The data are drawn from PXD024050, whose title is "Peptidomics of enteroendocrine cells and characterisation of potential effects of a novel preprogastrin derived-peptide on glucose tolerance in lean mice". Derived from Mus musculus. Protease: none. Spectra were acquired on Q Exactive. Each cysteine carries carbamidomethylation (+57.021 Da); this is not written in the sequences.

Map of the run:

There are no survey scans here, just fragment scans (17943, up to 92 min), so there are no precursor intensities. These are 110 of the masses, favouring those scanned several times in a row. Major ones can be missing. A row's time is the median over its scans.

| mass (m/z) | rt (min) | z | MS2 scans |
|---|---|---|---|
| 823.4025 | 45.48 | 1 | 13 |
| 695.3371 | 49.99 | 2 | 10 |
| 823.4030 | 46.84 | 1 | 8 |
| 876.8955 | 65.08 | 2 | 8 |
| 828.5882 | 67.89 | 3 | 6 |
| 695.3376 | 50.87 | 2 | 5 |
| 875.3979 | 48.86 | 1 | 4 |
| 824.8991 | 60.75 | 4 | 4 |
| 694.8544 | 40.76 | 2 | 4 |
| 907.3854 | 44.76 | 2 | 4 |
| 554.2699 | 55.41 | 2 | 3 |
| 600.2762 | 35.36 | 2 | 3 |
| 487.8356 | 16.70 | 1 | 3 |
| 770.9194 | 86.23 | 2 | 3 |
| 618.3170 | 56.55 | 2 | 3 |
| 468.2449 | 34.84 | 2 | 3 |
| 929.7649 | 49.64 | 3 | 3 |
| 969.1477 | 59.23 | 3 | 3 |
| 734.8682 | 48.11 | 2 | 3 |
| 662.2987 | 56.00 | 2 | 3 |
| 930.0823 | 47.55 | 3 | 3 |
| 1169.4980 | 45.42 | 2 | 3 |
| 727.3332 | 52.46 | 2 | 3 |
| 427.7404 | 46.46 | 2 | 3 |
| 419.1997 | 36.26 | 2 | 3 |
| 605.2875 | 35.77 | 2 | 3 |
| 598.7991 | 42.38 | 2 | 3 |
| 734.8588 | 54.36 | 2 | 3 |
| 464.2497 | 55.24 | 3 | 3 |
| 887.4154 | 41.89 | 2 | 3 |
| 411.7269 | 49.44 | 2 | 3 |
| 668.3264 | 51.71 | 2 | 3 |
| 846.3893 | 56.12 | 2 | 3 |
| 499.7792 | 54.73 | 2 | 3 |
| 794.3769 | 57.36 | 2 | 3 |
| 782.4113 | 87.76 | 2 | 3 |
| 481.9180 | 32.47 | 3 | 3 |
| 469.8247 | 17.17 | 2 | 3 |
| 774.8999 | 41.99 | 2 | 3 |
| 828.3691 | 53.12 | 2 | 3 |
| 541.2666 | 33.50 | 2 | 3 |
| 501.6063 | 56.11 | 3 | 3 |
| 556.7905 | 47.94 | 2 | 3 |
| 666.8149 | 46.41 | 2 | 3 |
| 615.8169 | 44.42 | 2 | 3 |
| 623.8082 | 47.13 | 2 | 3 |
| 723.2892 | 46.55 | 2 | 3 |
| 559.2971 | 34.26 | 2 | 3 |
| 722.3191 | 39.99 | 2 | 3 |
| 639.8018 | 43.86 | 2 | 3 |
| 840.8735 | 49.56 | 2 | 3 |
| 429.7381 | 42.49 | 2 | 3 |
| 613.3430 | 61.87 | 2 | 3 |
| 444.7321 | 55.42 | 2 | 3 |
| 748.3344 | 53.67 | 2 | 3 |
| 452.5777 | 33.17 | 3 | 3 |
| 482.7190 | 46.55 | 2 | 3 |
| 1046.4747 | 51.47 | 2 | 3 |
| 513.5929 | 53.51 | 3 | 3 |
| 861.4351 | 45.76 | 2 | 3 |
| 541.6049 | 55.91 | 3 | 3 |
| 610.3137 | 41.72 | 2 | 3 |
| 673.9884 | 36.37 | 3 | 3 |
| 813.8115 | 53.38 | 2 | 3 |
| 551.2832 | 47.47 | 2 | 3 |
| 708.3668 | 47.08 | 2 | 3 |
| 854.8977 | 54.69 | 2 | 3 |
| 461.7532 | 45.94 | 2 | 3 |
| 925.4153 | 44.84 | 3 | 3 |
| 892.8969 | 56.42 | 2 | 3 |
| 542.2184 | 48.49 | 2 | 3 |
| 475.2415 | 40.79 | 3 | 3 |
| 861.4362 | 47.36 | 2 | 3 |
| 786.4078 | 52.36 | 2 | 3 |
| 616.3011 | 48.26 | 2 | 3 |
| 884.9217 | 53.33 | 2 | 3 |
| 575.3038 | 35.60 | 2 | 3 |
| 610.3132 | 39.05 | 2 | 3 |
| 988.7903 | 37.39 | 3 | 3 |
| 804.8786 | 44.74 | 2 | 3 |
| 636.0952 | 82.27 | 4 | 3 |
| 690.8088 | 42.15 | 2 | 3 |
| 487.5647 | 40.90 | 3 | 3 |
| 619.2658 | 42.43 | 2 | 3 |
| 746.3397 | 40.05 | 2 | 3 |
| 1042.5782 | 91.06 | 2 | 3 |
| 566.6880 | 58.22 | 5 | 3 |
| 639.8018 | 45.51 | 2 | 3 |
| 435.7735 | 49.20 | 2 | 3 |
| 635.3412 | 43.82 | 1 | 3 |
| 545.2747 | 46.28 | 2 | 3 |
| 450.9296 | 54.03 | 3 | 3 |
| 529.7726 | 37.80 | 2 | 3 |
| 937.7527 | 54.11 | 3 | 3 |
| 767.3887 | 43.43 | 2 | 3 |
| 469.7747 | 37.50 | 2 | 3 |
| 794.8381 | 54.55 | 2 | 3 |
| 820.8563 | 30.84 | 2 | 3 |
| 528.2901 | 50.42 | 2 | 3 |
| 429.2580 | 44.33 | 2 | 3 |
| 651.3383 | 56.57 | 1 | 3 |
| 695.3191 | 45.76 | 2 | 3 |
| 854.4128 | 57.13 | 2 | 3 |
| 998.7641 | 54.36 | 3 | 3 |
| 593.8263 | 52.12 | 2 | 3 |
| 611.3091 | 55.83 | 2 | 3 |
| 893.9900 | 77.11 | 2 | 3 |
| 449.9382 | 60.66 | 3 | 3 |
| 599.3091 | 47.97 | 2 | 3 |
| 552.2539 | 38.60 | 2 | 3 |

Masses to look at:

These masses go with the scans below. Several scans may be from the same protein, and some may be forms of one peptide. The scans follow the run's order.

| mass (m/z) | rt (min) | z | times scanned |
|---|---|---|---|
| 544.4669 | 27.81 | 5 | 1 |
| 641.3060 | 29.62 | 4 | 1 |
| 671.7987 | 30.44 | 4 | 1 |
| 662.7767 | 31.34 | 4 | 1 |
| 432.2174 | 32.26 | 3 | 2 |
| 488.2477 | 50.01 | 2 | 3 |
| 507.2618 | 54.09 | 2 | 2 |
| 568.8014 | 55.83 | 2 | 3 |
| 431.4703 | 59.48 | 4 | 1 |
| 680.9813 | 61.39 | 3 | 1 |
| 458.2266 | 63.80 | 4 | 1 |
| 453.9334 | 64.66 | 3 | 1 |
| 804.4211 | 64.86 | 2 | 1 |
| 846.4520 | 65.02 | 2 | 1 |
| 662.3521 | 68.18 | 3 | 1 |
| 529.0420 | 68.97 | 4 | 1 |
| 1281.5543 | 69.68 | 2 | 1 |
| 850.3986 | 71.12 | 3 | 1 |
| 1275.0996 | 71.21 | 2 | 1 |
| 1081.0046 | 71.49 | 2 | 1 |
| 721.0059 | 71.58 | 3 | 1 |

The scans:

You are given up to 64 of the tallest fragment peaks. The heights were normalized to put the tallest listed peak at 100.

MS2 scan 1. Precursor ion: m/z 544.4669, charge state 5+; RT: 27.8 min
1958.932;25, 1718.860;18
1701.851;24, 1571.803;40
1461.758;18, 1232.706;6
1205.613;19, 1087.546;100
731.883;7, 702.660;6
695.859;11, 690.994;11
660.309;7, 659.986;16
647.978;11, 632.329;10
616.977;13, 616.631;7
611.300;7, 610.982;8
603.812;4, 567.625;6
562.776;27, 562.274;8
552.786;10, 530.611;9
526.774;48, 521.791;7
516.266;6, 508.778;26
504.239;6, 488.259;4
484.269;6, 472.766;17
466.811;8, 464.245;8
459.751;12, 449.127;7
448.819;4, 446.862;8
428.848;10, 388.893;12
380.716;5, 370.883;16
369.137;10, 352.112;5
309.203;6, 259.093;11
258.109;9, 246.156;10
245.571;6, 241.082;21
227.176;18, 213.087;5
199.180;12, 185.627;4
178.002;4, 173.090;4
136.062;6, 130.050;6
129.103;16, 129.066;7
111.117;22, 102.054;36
Peak annotations: y10-NH3 1087.546, y15-H2O 1571.803, immonium E 102.054, y18-H2O 1958.932, y16-NH3 1701.851, EE-H2O internal 241.082, y11 1205.613, y14 1461.758, y16 1718.860, b2 227.176, a2 199.180, y8(2+) 459.751, EE internal 259.093, y13(2+) 695.859, y2 246.156, y5 632.329, y10(2+) 552.786, y15(3+) 530.611, EQ internal 258.109, y13(3+) 464.245, AG internal 129.066, y17(3+) 616.631, b4 484.269, y19(3+) 702.660, y4 504.239, y6(2+) 380.716
Ranking:
* ILEQEEEEEQAGKTGEASKKEEAR (99%)
From: Serrate RNA effector molecule homolog (Srrt, Q99MR6)

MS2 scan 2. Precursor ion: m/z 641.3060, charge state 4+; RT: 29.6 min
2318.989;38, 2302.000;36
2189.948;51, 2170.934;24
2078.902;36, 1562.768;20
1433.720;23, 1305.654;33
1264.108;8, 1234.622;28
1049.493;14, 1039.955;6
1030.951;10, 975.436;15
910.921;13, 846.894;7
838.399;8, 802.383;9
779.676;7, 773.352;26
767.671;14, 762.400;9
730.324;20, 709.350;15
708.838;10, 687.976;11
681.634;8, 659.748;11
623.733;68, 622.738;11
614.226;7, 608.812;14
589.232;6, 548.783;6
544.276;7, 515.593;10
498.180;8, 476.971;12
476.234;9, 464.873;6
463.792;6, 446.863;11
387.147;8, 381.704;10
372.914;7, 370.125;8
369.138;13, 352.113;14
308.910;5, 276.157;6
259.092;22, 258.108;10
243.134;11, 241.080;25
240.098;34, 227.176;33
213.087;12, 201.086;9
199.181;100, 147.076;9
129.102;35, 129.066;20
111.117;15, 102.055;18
Compared with scan 1, this peptide measures about 156.10 Da lighter. Recurring here: scan 1's b2. Shifted by that mass, divided by the ion's charge: that scan's y5 to 476.234 (y4 here), y8(2+) to 381.704 (y7(2+) here), y11 to 1049.493 (y10 here), y14 to 1305.654 (y13 here), y16 to 1562.768 (y15 here).
Peak annotations: a2 199.181, y20-NH3 2189.948, y21-NH3 2318.989, y19 2078.902, EQ-H2O internal 240.098, y13 1305.654, b2 227.176, y12 1234.622, EE-H2O internal 241.080, y14 1433.720, EE internal 259.092, y15 1562.768, AG internal 129.066, immonium E 102.055, y18(2+) 975.436, y12-H2O(2+) 608.812, y10 1049.493, EQE-H2O internal 369.138, y17(2+) 910.921, LE internal 243.134, EQ internal 258.108, y14-NH3(2+) 708.838, y19-H2O(2+) 1030.951, y7(2+) 381.704, y4 476.234, y7 762.400, y2-H2O 201.086, EQE internal 387.147, y19(2+) 1039.955
Ranking:
* ILEQEEEEEQAGKTGEASKKEEA (99%)
From: Serrate RNA effector molecule homolog (Srrt, Q99MR6)

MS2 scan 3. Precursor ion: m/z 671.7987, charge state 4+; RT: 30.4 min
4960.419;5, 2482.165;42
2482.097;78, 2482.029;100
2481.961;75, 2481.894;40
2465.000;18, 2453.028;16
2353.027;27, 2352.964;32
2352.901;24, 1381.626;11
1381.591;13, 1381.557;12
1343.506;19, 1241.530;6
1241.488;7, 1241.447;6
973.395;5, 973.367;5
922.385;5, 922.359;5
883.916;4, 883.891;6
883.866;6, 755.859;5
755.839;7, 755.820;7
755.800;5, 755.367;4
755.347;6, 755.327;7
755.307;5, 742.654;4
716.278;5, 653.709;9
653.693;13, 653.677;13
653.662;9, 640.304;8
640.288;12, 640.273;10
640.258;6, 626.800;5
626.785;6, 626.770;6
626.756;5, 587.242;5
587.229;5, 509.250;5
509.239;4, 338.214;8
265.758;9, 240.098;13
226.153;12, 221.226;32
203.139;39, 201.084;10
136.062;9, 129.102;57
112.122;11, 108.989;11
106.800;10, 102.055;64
Peak annotations: b22 2482.029, immonium E 102.055, y2 203.139, y21-NH3 2352.964, b21 2353.027, b22-NH3 2465.000, b12 1381.591, b6 640.288, b14(2+) 755.327, b11(2+) 626.785, b22(2+) 1241.530, b16(2+) 883.891, b5 509.250
Ranking:
* KADGHMPKEEEEGAEQEGRDEELA (90%)
From: Zinc fingers and homeoboxes protein 3 (Zhx3, Q8C0Q2)

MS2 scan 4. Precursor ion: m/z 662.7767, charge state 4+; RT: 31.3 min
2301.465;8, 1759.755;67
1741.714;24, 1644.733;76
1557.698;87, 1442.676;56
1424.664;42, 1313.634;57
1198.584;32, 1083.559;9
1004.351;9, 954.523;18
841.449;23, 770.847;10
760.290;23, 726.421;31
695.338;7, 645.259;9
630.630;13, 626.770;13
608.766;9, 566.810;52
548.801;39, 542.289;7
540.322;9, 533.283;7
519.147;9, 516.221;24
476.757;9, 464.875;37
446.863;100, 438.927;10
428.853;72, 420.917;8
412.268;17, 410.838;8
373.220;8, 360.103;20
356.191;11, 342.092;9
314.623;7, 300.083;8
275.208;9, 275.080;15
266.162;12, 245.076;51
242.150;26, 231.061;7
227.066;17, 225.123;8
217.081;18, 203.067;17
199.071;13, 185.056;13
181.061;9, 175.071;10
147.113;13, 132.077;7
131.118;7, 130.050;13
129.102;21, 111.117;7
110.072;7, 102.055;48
Peak annotations: y13 1557.698, y14 1644.733, y15 1759.755, y11 1313.634, y12 1442.676, ED internal 245.076, immonium E 102.055, y12-H2O 1424.664, y10 1198.584, y6 726.421, b2 242.150, b4 516.221, b6 760.290, y7 841.449, y1-H2O 129.102, DED internal 360.103, y8 954.523, ED-CO internal 217.081, y3 412.268, ED-H2O internal 227.066, DS internal 203.067, NC internal 275.080, y1 147.113, DS-H2O internal 185.056, HK internal 266.162, b3 356.191, DS-CO internal 175.071, y13-NH3(2+) 770.847, b5 645.259, y2 275.208, DED-H2O internal 342.092, b8 1004.351, y4 540.322, y9 1083.559, NCED internal 519.147, b2-NH3 225.123, y9(2+) 542.289, y9-H2O(2+) 533.283, immonium H 110.072, DD internal 231.061
Ranking:
* LQNCEDEDSDEDDELDSVQHKK (99%)
From: Striatin-4 (Strn4, P58404)

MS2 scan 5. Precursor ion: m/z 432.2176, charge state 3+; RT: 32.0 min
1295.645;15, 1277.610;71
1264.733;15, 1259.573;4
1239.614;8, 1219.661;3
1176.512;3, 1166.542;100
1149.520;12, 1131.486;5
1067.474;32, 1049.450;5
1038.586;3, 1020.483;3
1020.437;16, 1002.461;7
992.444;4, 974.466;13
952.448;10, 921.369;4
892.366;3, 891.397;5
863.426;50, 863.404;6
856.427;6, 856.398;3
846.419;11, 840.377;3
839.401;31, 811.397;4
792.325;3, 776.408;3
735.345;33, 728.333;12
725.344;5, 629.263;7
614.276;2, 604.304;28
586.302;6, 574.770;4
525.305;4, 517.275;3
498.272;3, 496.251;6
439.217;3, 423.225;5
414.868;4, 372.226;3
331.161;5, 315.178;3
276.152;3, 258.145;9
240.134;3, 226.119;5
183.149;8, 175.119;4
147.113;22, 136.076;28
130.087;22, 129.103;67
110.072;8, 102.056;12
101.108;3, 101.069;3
Peak annotations: y9 1166.542, y1-H2O 129.103, y8 1067.474, b7-NH3 839.401, immonium Y 136.076, y1-NH3 130.087, y1 147.113, y9-NH3 1149.520, immonium E 102.056, y7 952.448, y2-H2O 258.145, b8-NH3 1002.461, b7 856.427, b9(2+) 574.770, y2 276.152, a1 101.108, y3 439.217
Ranking:
* KVDRNENYEK (98%)
From: Fatty acid-binding protein, intestinal (Fabp2, P55050)

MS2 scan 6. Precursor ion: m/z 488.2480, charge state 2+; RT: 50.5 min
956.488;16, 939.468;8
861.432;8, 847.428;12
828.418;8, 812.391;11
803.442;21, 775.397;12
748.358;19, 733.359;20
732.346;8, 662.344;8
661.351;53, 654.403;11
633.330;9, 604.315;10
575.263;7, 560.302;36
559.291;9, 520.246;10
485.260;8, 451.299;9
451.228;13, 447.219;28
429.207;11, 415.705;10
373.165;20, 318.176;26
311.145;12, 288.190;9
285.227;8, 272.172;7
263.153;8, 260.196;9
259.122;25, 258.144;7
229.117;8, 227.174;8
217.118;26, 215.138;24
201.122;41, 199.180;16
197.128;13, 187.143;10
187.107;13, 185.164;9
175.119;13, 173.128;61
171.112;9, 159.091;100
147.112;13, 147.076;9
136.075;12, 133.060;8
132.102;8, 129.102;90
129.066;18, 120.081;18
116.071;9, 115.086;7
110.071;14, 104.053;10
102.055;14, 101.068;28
Peak annotations: immonium W 159.091, y1-H2O 129.102, y6 661.351, y5 560.302, y4 447.219, y3 318.176, b2 129.066, immonium E 102.055, y1 147.112, y7 847.428, y4-H2O 429.207, y7-NH3(2+) 415.705
Ranking:
* GAWTIEGNK (99%)
From: Fatty acid-binding protein, intestinal (Fabp2, P55050)

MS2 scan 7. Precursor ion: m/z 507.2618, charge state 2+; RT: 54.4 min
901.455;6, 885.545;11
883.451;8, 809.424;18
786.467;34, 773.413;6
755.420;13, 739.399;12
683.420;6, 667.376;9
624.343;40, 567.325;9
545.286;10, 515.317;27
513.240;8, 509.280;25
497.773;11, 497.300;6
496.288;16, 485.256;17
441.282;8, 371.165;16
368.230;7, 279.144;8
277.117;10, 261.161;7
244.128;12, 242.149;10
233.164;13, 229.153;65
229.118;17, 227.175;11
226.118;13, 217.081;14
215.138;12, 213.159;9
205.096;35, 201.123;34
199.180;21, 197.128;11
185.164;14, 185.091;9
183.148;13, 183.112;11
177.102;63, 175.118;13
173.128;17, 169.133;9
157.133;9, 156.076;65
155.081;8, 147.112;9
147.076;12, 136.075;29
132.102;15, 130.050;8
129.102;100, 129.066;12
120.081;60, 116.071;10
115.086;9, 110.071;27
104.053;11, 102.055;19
Peak annotations: y1 156.076, a2 177.102, immonium F 120.081, y7 624.343, b2 205.096, immonium H 110.071, y9 809.424, y5 496.288, GAL internal 242.149, y6 567.325, y3 368.230
Ranking:
* GFGQGAGALVH (99%)
From: Cysteine and glycine-rich protein 1 (Csrp1, P97315)

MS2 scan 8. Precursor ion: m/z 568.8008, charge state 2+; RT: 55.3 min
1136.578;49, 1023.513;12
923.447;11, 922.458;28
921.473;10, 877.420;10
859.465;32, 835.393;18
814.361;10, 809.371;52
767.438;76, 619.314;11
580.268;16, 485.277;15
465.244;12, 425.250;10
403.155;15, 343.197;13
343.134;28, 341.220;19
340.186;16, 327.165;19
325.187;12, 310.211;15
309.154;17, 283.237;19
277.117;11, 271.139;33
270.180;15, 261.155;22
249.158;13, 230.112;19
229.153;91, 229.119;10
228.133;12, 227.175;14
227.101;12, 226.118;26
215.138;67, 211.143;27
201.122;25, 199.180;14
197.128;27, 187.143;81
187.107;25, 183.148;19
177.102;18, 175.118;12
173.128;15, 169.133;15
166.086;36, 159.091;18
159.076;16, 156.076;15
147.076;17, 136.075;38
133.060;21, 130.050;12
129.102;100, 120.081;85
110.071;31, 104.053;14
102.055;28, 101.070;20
Peak annotations: immonium F 120.081, a2 187.143, b2 215.138, y7 809.371, y1 166.086, y8 922.458, b2-H2O 197.128, immonium Q 101.070, y5 580.268, b3-H2O 310.211, ITQ internal 343.197, ITQ-H2O internal 325.187, y4 465.244, y9 1023.513
Ranking:
* LTITQDGNKF (99%)
From: Fatty acid-binding protein, intestinal (Fabp2, P55050)

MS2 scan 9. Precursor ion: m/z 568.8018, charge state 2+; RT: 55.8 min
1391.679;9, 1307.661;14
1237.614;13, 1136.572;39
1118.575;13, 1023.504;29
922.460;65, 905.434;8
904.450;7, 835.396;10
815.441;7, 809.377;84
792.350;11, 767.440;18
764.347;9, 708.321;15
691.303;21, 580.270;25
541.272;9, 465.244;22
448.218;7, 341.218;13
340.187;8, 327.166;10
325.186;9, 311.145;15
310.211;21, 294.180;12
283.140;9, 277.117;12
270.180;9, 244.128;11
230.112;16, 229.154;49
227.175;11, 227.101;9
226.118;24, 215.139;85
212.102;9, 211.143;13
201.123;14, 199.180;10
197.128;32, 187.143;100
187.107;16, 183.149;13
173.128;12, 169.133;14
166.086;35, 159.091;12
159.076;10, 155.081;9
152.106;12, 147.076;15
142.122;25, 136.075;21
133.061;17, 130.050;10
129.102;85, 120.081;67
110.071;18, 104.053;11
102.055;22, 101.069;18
The same precursor as scan 8. The peaks in common include scan 8's b2, y1, y4, y5, y7, y8 and y9.
Peak annotations: a2 187.143, b2 215.139, y7 809.377, immonium F 120.081, y8 922.460, y1 166.086, b2-H2O 197.128, y9 1023.504, y5 580.270, y4 465.244, y6-NH3 691.303, b3-H2O 310.211, TQ internal 230.112, y2 294.180, y7-NH3 792.350, TQ-H2O internal 212.102, y8-NH3 905.434, y4-NH3 448.218, y8-H2O 904.450
Ranking:
* LTITQDGNKF (99%)
From: Fatty acid-binding protein, intestinal (Fabp2, P55050)

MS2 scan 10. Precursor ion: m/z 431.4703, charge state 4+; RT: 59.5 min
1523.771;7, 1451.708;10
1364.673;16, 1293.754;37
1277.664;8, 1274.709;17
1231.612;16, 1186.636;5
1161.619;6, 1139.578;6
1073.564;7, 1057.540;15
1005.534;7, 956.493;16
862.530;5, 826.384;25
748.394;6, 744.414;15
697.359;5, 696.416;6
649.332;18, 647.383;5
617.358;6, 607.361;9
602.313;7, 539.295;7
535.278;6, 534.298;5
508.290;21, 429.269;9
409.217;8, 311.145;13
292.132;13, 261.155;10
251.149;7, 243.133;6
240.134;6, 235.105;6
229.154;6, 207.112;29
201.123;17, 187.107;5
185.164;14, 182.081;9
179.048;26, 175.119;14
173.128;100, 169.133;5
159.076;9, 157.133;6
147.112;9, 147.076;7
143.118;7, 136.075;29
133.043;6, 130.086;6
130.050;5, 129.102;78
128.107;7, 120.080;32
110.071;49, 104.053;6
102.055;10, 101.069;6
Peak annotations: a2 173.128, immonium H 110.071, y1 179.048, y7 826.384, b2 201.123, y12 1364.673, y2 292.132, y13 1451.708, immonium C(cam) 133.043
Ranking:
* SIASSSKVHPNSVHIC (90%)
From: NADPH--cytochrome P450 reductase (Por, P37040)

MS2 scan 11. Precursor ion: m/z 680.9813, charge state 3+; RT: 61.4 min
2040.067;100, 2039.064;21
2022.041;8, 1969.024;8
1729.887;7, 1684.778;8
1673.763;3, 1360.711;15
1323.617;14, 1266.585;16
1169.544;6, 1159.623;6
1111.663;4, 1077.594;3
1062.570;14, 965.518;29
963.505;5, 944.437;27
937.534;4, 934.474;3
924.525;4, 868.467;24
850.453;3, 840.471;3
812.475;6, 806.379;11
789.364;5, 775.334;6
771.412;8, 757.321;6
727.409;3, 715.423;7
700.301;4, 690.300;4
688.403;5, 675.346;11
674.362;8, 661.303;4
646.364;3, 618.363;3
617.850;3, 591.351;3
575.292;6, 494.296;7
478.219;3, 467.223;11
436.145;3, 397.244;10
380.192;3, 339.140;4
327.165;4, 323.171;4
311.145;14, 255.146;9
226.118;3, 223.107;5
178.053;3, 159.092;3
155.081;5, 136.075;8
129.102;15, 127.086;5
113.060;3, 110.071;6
Peak annotations: y8 944.437, y11 1266.585, y12 1323.617, y4 467.223, y2 255.146, immonium Y 136.075, y15 1684.778, y10 1169.544, immonium H 110.071, b10 775.334, b10-H2O 757.321, PWGHPD internal 690.300, PPQ internal 323.171, b6-H2O 339.140, y6 661.303, b9-H2O 700.301, PWGH internal 478.219, immonium W 159.092, GPPQ internal 380.192
Ranking:
* AGGGGGPTYGPPQPWGHPDVH (90%)
From: Serrate RNA effector molecule homolog (Srrt, Q99MR6)
Likely also present: SYPARVPPPPPIA, charge 2, m/z 681.38; its peaks: y4 397.244, y5 494.296, b5 575.292, y6 591.351, b6 674.362, y7 688.403, b7 771.412, b8 868.467, b9 965.518, b10 1062.570, y11 1111.663, b11 1159.623

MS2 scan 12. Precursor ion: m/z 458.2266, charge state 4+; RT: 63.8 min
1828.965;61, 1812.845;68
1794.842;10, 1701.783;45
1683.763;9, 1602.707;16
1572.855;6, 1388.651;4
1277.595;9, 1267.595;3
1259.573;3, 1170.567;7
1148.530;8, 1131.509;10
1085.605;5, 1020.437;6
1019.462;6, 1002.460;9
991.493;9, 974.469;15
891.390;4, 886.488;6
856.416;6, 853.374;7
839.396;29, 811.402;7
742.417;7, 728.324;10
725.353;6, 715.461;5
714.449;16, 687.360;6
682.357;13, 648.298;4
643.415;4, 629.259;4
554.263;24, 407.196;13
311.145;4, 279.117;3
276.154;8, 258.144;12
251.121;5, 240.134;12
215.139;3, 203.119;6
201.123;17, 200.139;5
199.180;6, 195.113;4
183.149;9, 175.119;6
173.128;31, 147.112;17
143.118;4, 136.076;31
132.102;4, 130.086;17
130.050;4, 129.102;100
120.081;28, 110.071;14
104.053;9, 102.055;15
Compared with scan 5, the neutral mass is about 535.25 Da heavier. The peaks in common include that scan's b7, y1 and y2. Shifted by that mass: scan 5's y3 to 974.469 (y7 here), y8 to 1602.707 (y12 here), y9 to 1701.783 (y13 here).
Peak annotations: y1-H2O 129.102, y13 1701.783, immonium Y 136.076, b7-NH3 839.396, immonium F 120.081, y4 554.263, y1 147.112, y1-NH3 130.086, y12 1602.707, immonium E 102.055, y7 974.469, y5 682.357, y3 407.196, y2-H2O 258.144, b9-NH3 1131.509, immonium M 104.053, b8-NH3 1002.460, b13 1683.763, b9 1148.530, y2 276.154, y6 811.402, b7 856.416, b6-NH3 725.353
Ranking:
* KVDRNENYEKFMEK (99%)
From: Fatty acid-binding protein, intestinal (Fabp2, P55050)

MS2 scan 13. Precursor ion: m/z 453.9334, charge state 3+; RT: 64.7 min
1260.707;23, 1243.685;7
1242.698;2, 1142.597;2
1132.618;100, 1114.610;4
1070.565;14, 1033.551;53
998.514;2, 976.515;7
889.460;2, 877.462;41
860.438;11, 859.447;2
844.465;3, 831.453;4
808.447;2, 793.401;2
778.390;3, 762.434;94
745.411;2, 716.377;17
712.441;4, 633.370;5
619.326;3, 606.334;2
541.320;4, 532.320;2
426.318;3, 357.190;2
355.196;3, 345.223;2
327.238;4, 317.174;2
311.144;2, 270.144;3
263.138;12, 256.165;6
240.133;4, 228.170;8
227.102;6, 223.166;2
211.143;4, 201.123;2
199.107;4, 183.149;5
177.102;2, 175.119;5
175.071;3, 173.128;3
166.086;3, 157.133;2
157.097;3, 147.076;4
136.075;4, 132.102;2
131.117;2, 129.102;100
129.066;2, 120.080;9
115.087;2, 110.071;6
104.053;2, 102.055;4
Peak annotations: y13 1132.618, y12 1033.551, y10 877.462, b2 228.170, VVG internal 256.165, y13-H2O 1114.610, b3 327.238, b2-NH3 211.143, b14-NH3(2+) 606.334, y2-H2O 201.123, y1 132.102, y10-H2O 859.447
Ranking:
* KVVGVIGASGSSVSI (35%)
From: Metabotropic glutamate receptor 7 (Grm7, Q68ED2), if the peptide is right

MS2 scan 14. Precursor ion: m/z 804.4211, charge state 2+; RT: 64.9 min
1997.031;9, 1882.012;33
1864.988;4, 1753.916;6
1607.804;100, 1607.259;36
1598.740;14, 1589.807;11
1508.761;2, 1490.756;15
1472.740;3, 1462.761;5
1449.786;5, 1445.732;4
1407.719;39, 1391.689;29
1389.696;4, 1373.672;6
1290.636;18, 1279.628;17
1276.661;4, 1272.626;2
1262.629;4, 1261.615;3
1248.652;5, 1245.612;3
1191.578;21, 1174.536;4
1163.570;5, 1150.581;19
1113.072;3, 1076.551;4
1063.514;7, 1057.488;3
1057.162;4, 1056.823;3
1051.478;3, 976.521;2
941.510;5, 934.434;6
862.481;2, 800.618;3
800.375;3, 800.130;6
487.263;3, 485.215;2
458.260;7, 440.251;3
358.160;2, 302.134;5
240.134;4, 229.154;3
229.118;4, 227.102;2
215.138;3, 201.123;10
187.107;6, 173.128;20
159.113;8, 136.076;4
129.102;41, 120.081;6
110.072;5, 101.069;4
Peak annotations: y12 1407.719, b12 1391.689, a2 173.128, y10 1150.581, y11 1279.628, b13 1490.756, b2 201.123, b4 458.260, b12-H2O 1373.672, immonium F 120.081, a13 1462.761, b10 1163.570, b11 1276.661, y11-H2O 13C 1262.629, y11-H2O 1261.615, b4-H2O 440.251, b13-H2O 1472.740, y8 976.521, y7 862.481
Ranking:
* TVKESSNFRNIDVV (99%)
From: Fatty acid-binding protein, intestinal (Fabp2, P55050)

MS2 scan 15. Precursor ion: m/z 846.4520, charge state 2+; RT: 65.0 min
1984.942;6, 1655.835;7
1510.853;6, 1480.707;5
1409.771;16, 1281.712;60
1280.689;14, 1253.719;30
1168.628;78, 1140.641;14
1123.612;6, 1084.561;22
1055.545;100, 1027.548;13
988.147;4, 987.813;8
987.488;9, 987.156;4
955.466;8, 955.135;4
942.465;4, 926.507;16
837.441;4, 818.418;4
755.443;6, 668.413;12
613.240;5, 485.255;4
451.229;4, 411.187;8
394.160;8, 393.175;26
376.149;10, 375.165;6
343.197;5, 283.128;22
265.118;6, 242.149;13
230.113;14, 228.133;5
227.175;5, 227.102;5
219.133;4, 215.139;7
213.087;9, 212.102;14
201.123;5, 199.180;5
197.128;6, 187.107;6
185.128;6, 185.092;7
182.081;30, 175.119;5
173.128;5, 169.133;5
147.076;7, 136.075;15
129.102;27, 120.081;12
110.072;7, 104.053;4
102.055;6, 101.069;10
Peak annotations: b10 1055.545, b11 1168.628, b12 1281.712, y1 182.081, a12 1253.719, y3-H2O 393.175, y2 283.128, b13 1409.771, b9 926.507, immonium Y 136.075, a11 1140.641, QT internal 230.113, QT-H2O internal 212.102, a10 1027.548, IQ internal 242.149, b6 668.413, y3 411.187, y3-NH3 394.160, b7 755.443, b2 185.128, y2-H2O 265.118, VS internal 187.107, immonium E 102.055, IQT internal 343.197, LI-CO internal 199.180, LI internal 227.175, parent-H2O(2+) 837.441
Ranking:
* IAVREVSGNELIQTY (99%)
From: Fatty acid-binding protein, intestinal (Fabp2, P55050)

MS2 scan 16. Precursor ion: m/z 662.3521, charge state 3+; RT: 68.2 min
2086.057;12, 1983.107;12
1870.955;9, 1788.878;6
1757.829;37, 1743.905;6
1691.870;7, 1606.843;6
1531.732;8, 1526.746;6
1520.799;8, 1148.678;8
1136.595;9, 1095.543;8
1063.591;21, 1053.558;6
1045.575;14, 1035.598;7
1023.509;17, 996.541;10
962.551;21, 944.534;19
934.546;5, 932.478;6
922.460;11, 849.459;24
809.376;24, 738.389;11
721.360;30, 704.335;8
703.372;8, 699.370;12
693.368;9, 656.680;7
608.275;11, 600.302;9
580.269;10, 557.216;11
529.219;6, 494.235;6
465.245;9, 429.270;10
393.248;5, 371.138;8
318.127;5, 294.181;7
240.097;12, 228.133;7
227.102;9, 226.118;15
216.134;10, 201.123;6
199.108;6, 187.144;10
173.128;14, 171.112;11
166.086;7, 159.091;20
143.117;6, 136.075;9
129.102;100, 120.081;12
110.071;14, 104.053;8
Against scan 9, the neutral mass is about 848.45 Da heavier. The peaks in common include scan 9's y1, y2, y4, y5, y7, y8 and y9. Shifted by that mass: scan 9's b2 to 1063.591 (b10 here).
Peak annotations: b7 721.360, y7 809.376, b8 849.459, b9 962.551, b10 1063.591, b9-H2O 944.534, y9 1023.509, b10-H2O 1045.575, immonium H 110.071, immonium F 120.081, y8 922.460, b2 171.112, b6 608.275, LTIT internal 429.270, y5 580.269, y4 465.245, y10 1136.595, a7 693.368, b7-NH3 704.335, b14 1520.799, y2 294.181, b16 1691.870, NL internal 228.133, parent-NH3(3+) 656.680, a10 1035.598, y1 166.086, y14 1606.843, y15 1743.905, b5 494.235, a2 143.117, a9 934.546
Ranking:
* LGAHDNLKLTITQDGNKF (99%)
From: Fatty acid-binding protein, intestinal (Fabp2, P55050)

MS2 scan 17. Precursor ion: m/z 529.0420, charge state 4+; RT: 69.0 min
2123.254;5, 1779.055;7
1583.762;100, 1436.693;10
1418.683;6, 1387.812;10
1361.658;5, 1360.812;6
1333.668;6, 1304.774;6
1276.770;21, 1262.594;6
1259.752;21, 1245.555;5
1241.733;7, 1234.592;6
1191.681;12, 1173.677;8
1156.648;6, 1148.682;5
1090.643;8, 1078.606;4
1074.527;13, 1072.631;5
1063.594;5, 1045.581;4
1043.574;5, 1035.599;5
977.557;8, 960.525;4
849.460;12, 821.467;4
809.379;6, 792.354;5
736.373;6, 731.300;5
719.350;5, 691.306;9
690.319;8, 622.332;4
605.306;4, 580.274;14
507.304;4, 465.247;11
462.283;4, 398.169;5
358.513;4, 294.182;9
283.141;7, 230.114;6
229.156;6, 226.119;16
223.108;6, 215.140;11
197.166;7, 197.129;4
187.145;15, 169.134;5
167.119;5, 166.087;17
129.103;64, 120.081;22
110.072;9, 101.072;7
Compared with scan 16, the neutral mass is about 128.10 Da heavier. Shared peaks include scan 16's y1, y2, y4, y5 and y7. Shifted by that mass: that scan's b5 to 622.332 (b6 here), b6 to 736.373 (b7 here), b7 to 849.460 (b8 here), b8 to 977.557 (b9 here), b9 to 1090.643 (b10 here).
Peak annotations: immonium F 120.081, a12 1276.770, y1 166.087, y5 580.274, b8 849.460, b11 1191.681, y4 465.247, b13-H2O 1387.812, y2 294.182, immonium H 110.072, y6-NH3 691.306, b11-H2O 1173.677, b10 1090.643, b9 977.557, y6-H2O 690.319, immonium Q 101.072, b7 736.373, y7 809.379, b12 1304.774, b10-H2O 1072.631, y7-NH3 792.354, b7-NH3 719.350, a8 821.467, b6-NH3 605.306, b9-NH3 960.525, b6 622.332, b5 507.304
Ranking:
* KLGAHDNLKLTITQDGNKF (99%)
From: Fatty acid-binding protein, intestinal (Fabp2, P55050)

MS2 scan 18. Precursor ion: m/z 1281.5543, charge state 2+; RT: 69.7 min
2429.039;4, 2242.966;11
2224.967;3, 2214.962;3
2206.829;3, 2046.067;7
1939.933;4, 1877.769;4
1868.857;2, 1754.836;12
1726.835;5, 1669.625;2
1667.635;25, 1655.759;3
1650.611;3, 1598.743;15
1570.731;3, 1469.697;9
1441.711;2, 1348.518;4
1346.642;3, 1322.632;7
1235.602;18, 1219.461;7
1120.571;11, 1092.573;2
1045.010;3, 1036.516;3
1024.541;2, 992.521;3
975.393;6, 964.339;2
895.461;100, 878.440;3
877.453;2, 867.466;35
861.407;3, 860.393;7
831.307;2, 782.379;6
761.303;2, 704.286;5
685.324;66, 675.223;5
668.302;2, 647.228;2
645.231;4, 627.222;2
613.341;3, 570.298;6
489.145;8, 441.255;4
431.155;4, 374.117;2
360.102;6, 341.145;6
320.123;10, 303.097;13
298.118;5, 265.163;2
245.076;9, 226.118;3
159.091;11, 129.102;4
Peak annotations: b8 895.461, b6 685.324, a8 867.466, y14 1667.635, b11 1235.602, b14 1598.743, b16 1754.836, b20 2242.966, immonium W 159.091, b10 1120.571, y2 320.123, ED internal 245.076, b13 1469.697, DEDE internal 489.145, b12 1322.632, b7 782.379, PQD internal 341.145, b5 570.298, DED internal 360.102, y5-H2O 675.223, a16 1726.835, PQDSFE internal 704.286, y3-H2O 431.155, b4 441.255, b21 2429.039, y16 1877.769, b8-NH3 878.440, PQ internal 226.118, b20-H2O 2224.967, b9 992.521, a20 2214.962, b15 1655.759, y14-NH3 1650.611, EDE internal 374.117, a13 1441.711, a10 1092.573, b8-H2O 877.453, b6-NH3 668.302
Ranking:
* LGNREDPLPQDSFEGVDEDEWD (99%)
From: Coronin-7 (Coro7, Q9D2V7)

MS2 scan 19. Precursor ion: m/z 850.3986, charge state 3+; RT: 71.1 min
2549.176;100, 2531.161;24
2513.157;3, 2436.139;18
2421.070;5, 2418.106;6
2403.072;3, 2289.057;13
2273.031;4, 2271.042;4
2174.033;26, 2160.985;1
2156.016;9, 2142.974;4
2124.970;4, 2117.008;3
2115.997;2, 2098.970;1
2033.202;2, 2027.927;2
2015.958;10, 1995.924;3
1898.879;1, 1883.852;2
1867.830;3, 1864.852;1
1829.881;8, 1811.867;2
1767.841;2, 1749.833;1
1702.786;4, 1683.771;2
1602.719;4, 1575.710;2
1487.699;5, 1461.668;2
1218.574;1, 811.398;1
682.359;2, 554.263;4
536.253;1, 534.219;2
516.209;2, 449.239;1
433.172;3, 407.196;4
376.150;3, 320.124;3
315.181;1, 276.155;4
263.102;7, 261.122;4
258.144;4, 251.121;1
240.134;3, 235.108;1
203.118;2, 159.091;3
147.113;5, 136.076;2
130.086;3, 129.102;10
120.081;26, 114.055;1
Relative to scan 12, this peptide measures about 719.30 Da heavier. Recurring here: scan 12's y1, y2, y3, y4, y5, y6 and y12. Shifted by that mass: scan 12's b7 to 1575.710 (b13 here), b9 to 1867.830 (b15 here), b13 to 2403.072 (b19 here).
Peak annotations: parent 2549.176, y17 2174.033, immonium F 120.081, y19 2436.139, y18 2289.057, y15 2015.958, y1-H2O 129.102, y17-H2O 2156.016, y14 1829.881, FD internal 263.102, y19-H2O 2418.106, y11 1487.699, y1 147.113, y4 554.263, y2-H2O 258.144, y12 1602.719, y3 407.196, b17-H2O 2124.970, y18-H2O 2271.042, b2 261.122, b17 2142.974, y2 276.155, y1-NH3 130.086, b16 1995.924, b15 1867.830, immonium W 159.091, b3 376.150, b19 2403.072, y16 2117.008, FDG internal 320.124, b4 433.172, y13-H2O 1683.771, b5-H2O 516.209, b5 534.219, y5 682.359, b13 1575.710, b12 1461.668, y14-H2O 1811.867, immonium Y 136.076, b1 114.055, y6 811.398, FD-CO internal 235.108, b10 1218.574, WK internal 315.181, y4-H2O 536.253
Ranking:
* (ac)-AFDGTWKVDRNENYEKFMEK (99%)
From: Fatty acid-binding protein, intestinal (Fabp2, P55050)

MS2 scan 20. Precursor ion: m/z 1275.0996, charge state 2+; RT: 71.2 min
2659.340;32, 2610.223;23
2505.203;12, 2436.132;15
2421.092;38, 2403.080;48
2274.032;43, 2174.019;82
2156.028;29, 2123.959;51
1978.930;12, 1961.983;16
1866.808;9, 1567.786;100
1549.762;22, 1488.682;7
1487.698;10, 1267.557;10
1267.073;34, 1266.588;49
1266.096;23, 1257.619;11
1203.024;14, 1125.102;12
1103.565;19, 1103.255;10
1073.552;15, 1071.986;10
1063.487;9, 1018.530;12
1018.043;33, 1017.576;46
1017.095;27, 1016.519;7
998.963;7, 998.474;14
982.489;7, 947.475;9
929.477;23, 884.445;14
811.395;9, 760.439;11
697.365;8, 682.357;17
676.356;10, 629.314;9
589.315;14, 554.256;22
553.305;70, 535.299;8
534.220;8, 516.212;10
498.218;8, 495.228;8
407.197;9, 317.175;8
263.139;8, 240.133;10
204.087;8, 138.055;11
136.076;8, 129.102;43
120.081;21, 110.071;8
Same neutral mass as scan 19, at another charge and at about the same time. The peaks in common include scan 19's b19, y3, y4, y5, y6, y11, y17 and y19.
Peak annotations: y17 2174.019, parent-NH3(2+) 1266.588, b19 2403.080, b18 2274.032, y1-H2O 129.102, y17-H2O 2156.028, parent-H2O(2+) 1266.096, y4 554.256, immonium F 120.081, y5 682.357, y19 2436.132, b16(2+) 998.474, b16-NH3 1978.930, b17(2+) 1071.986, b5-H2O 516.212, y11 1487.698, y6 811.395, y3 407.197, b17-NH3(2+) 1063.487, b8 947.475, b5 534.220, immonium Y 136.076
Ranking:
* (ac)-AFDGTWKVDRNENYEKFMEK (90%)
From: Fatty acid-binding protein, intestinal (Fabp2, P55050)

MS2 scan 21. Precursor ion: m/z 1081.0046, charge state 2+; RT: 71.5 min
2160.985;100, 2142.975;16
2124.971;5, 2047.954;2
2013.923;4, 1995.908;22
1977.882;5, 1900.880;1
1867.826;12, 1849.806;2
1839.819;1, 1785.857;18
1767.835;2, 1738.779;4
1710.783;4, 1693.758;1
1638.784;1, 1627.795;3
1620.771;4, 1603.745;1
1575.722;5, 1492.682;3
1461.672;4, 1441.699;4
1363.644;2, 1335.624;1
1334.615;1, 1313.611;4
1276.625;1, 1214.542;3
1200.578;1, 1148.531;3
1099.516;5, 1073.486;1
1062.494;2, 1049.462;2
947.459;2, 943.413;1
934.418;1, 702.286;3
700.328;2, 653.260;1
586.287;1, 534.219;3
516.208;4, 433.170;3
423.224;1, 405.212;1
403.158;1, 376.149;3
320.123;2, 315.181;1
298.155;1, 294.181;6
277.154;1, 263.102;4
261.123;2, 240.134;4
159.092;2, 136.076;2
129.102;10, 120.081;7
Against scan 19, the neutral mass is about 388.18 Da lighter. Recurring here: that scan's b2, b3, b4, b5, b12, b13, b15 and b16. Shifted by that mass: scan 19's y5 to 294.181 (y2 here), y6 to 423.224 (y3 here), y11 to 1099.516 (y8 here), y12 to 1214.542 (y9 here), y14 to 1441.699 (y11 here).
Peak annotations: parent 2160.985, b16 1995.908, y14 1785.857, b15 1867.826, immonium F 120.081, y2 294.181, b13 1575.722, y8 1099.516, y10 1313.611, b12 1461.672, a14 1710.783, b14 1738.779, b5-H2O 516.208, FD internal 263.102, y11 1441.699, y12 1627.795, b5 534.219, b6-H2O 702.286, y9 1214.542, b4 433.170, b3 376.149, y14-H2O 1767.835, immonium W 159.092, b15-H2O 1849.806, b2 261.123, FDG internal 320.123, y16 2047.954, b9 1062.494, y5 700.328, immonium Y 136.076, b8 947.459, y3 423.224, WK internal 315.181, y4 586.287, y15 1900.880, b15(2+) 934.418, y2-NH3 277.154, b10-H2O 1200.578, y3-H2O 405.212, a15 1839.819, y7 943.413
Ranking:
* (ac)-AFDGTWKVDRNENYEKF (99%)
From: Fatty acid-binding protein, intestinal (Fabp2, P55050)

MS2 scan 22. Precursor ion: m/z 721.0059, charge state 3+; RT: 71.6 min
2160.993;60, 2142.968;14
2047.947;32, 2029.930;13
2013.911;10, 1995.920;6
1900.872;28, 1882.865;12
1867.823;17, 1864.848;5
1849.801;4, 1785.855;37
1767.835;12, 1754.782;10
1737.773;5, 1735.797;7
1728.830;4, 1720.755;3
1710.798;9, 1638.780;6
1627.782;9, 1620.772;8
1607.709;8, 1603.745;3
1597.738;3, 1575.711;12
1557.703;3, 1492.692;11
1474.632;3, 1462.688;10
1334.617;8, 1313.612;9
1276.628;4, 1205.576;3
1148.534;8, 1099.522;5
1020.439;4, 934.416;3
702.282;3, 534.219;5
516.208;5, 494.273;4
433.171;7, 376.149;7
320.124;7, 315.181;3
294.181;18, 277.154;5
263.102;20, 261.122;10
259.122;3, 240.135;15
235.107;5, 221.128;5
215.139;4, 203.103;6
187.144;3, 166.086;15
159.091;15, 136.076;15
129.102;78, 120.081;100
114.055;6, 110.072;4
The same neutral mass as scan 21, at another charge and at about the same time. Shared peaks include scan 21's b16, y2, y8, y10, y12, y14, y15 and y16.
Peak annotations: immonium F 120.081, parent 2160.993, y14 1785.855, y16 2047.947, y15 1900.872, FD internal 263.102, y2 294.181, b15 1867.823, immonium Y 136.076, immonium W 159.091, y1 166.086, y16-H2O 2029.930, y14-H2O 1767.835, y15-H2O 1882.865, b13 1575.711, b2 261.122, y12 1627.782, y10 1313.612, b4 433.171, b3 376.149, FDG internal 320.124, b1 114.055, b16 1995.920, b5-H2O 516.208, FD-CO internal 235.107, b5 534.219, y8 1099.522, y2-NH3 277.154, y13 1728.830, b15-H2O 1849.801, WK internal 315.181, b6-H2O 702.282, b13-H2O 1557.703, b15(2+) 934.416
Ranking:
* (ac)-AFDGTWKVDRNENYEKF (99%)
From: Fatty acid-binding protein, intestinal (Fabp2, P55050)

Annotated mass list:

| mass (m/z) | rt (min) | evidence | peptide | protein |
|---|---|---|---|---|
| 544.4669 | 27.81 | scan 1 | ILEQEEEEEQAGKTGEASKKEEAR | Srrt |
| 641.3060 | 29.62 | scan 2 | ILEQEEEEEQAGKTGEASKKEEA | Srrt |
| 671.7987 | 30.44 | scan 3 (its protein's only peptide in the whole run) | KADGHMPKEEEEGAEQEGRDEELA | Zhx3 (rests on one peptide) |
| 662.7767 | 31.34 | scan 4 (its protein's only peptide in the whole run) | LQNCEDEDSDEDDELDSVQHKK | Strn4 (rests on one peptide) |
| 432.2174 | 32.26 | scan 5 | KVDRNENYEK | Fabp2 |
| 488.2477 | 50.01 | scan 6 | GAWTIEGNK | Fabp2 |
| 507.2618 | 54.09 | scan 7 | GFGQGAGALVH | Csrp1 |
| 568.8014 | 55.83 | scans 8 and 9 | LTITQDGNKF | Fabp2 |
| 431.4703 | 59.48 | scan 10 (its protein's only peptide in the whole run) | SIASSSKVHPNSVHIC | Por (rests on one peptide) |
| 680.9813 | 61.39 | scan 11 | AGGGGGPTYGPPQPWGHPDVH | Srrt |
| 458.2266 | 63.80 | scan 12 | KVDRNENYEKFMEK | Fabp2 |
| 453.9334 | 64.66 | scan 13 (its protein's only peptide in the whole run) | KVVGVIGASGSSVSI (only a guess) | Grm7, if the peptide is right (rests on one peptide) |
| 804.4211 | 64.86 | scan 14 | TVKESSNFRNIDVV | Fabp2 |
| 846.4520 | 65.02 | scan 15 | IAVREVSGNELIQTY | Fabp2 |
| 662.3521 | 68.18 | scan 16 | LGAHDNLKLTITQDGNKF | Fabp2 |
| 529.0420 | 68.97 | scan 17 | KLGAHDNLKLTITQDGNKF | Fabp2 |
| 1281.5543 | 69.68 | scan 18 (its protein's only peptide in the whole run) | LGNREDPLPQDSFEGVDEDEWD | Coro7 (rests on one peptide) |
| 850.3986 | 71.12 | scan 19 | (ac)-AFDGTWKVDRNENYEKFMEK | Fabp2 |
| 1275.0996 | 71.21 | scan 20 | (ac)-AFDGTWKVDRNENYEKFMEK | Fabp2 |
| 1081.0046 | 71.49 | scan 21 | (ac)-AFDGTWKVDRNENYEKF | Fabp2 |
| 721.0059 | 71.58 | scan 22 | (ac)-AFDGTWKVDRNENYEKF | Fabp2 |

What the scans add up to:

- Scans 1, 2 and 11: 3 peptides of Serrate RNA effector molecule homolog (Srrt, Q99MR6). These scans cover residues 101-121 and 267-290 of its 875 residues.
- Scans 5, 6, 8, 9, 12, 14, 15, 16, 17, 19, 20, 21 and 22: 10 peptides of Fatty acid-binding protein, intestinal (Fabp2, P55050). These scans cover residues 2-21, 30-62, 81-89 and 104-118 of its 132 residues.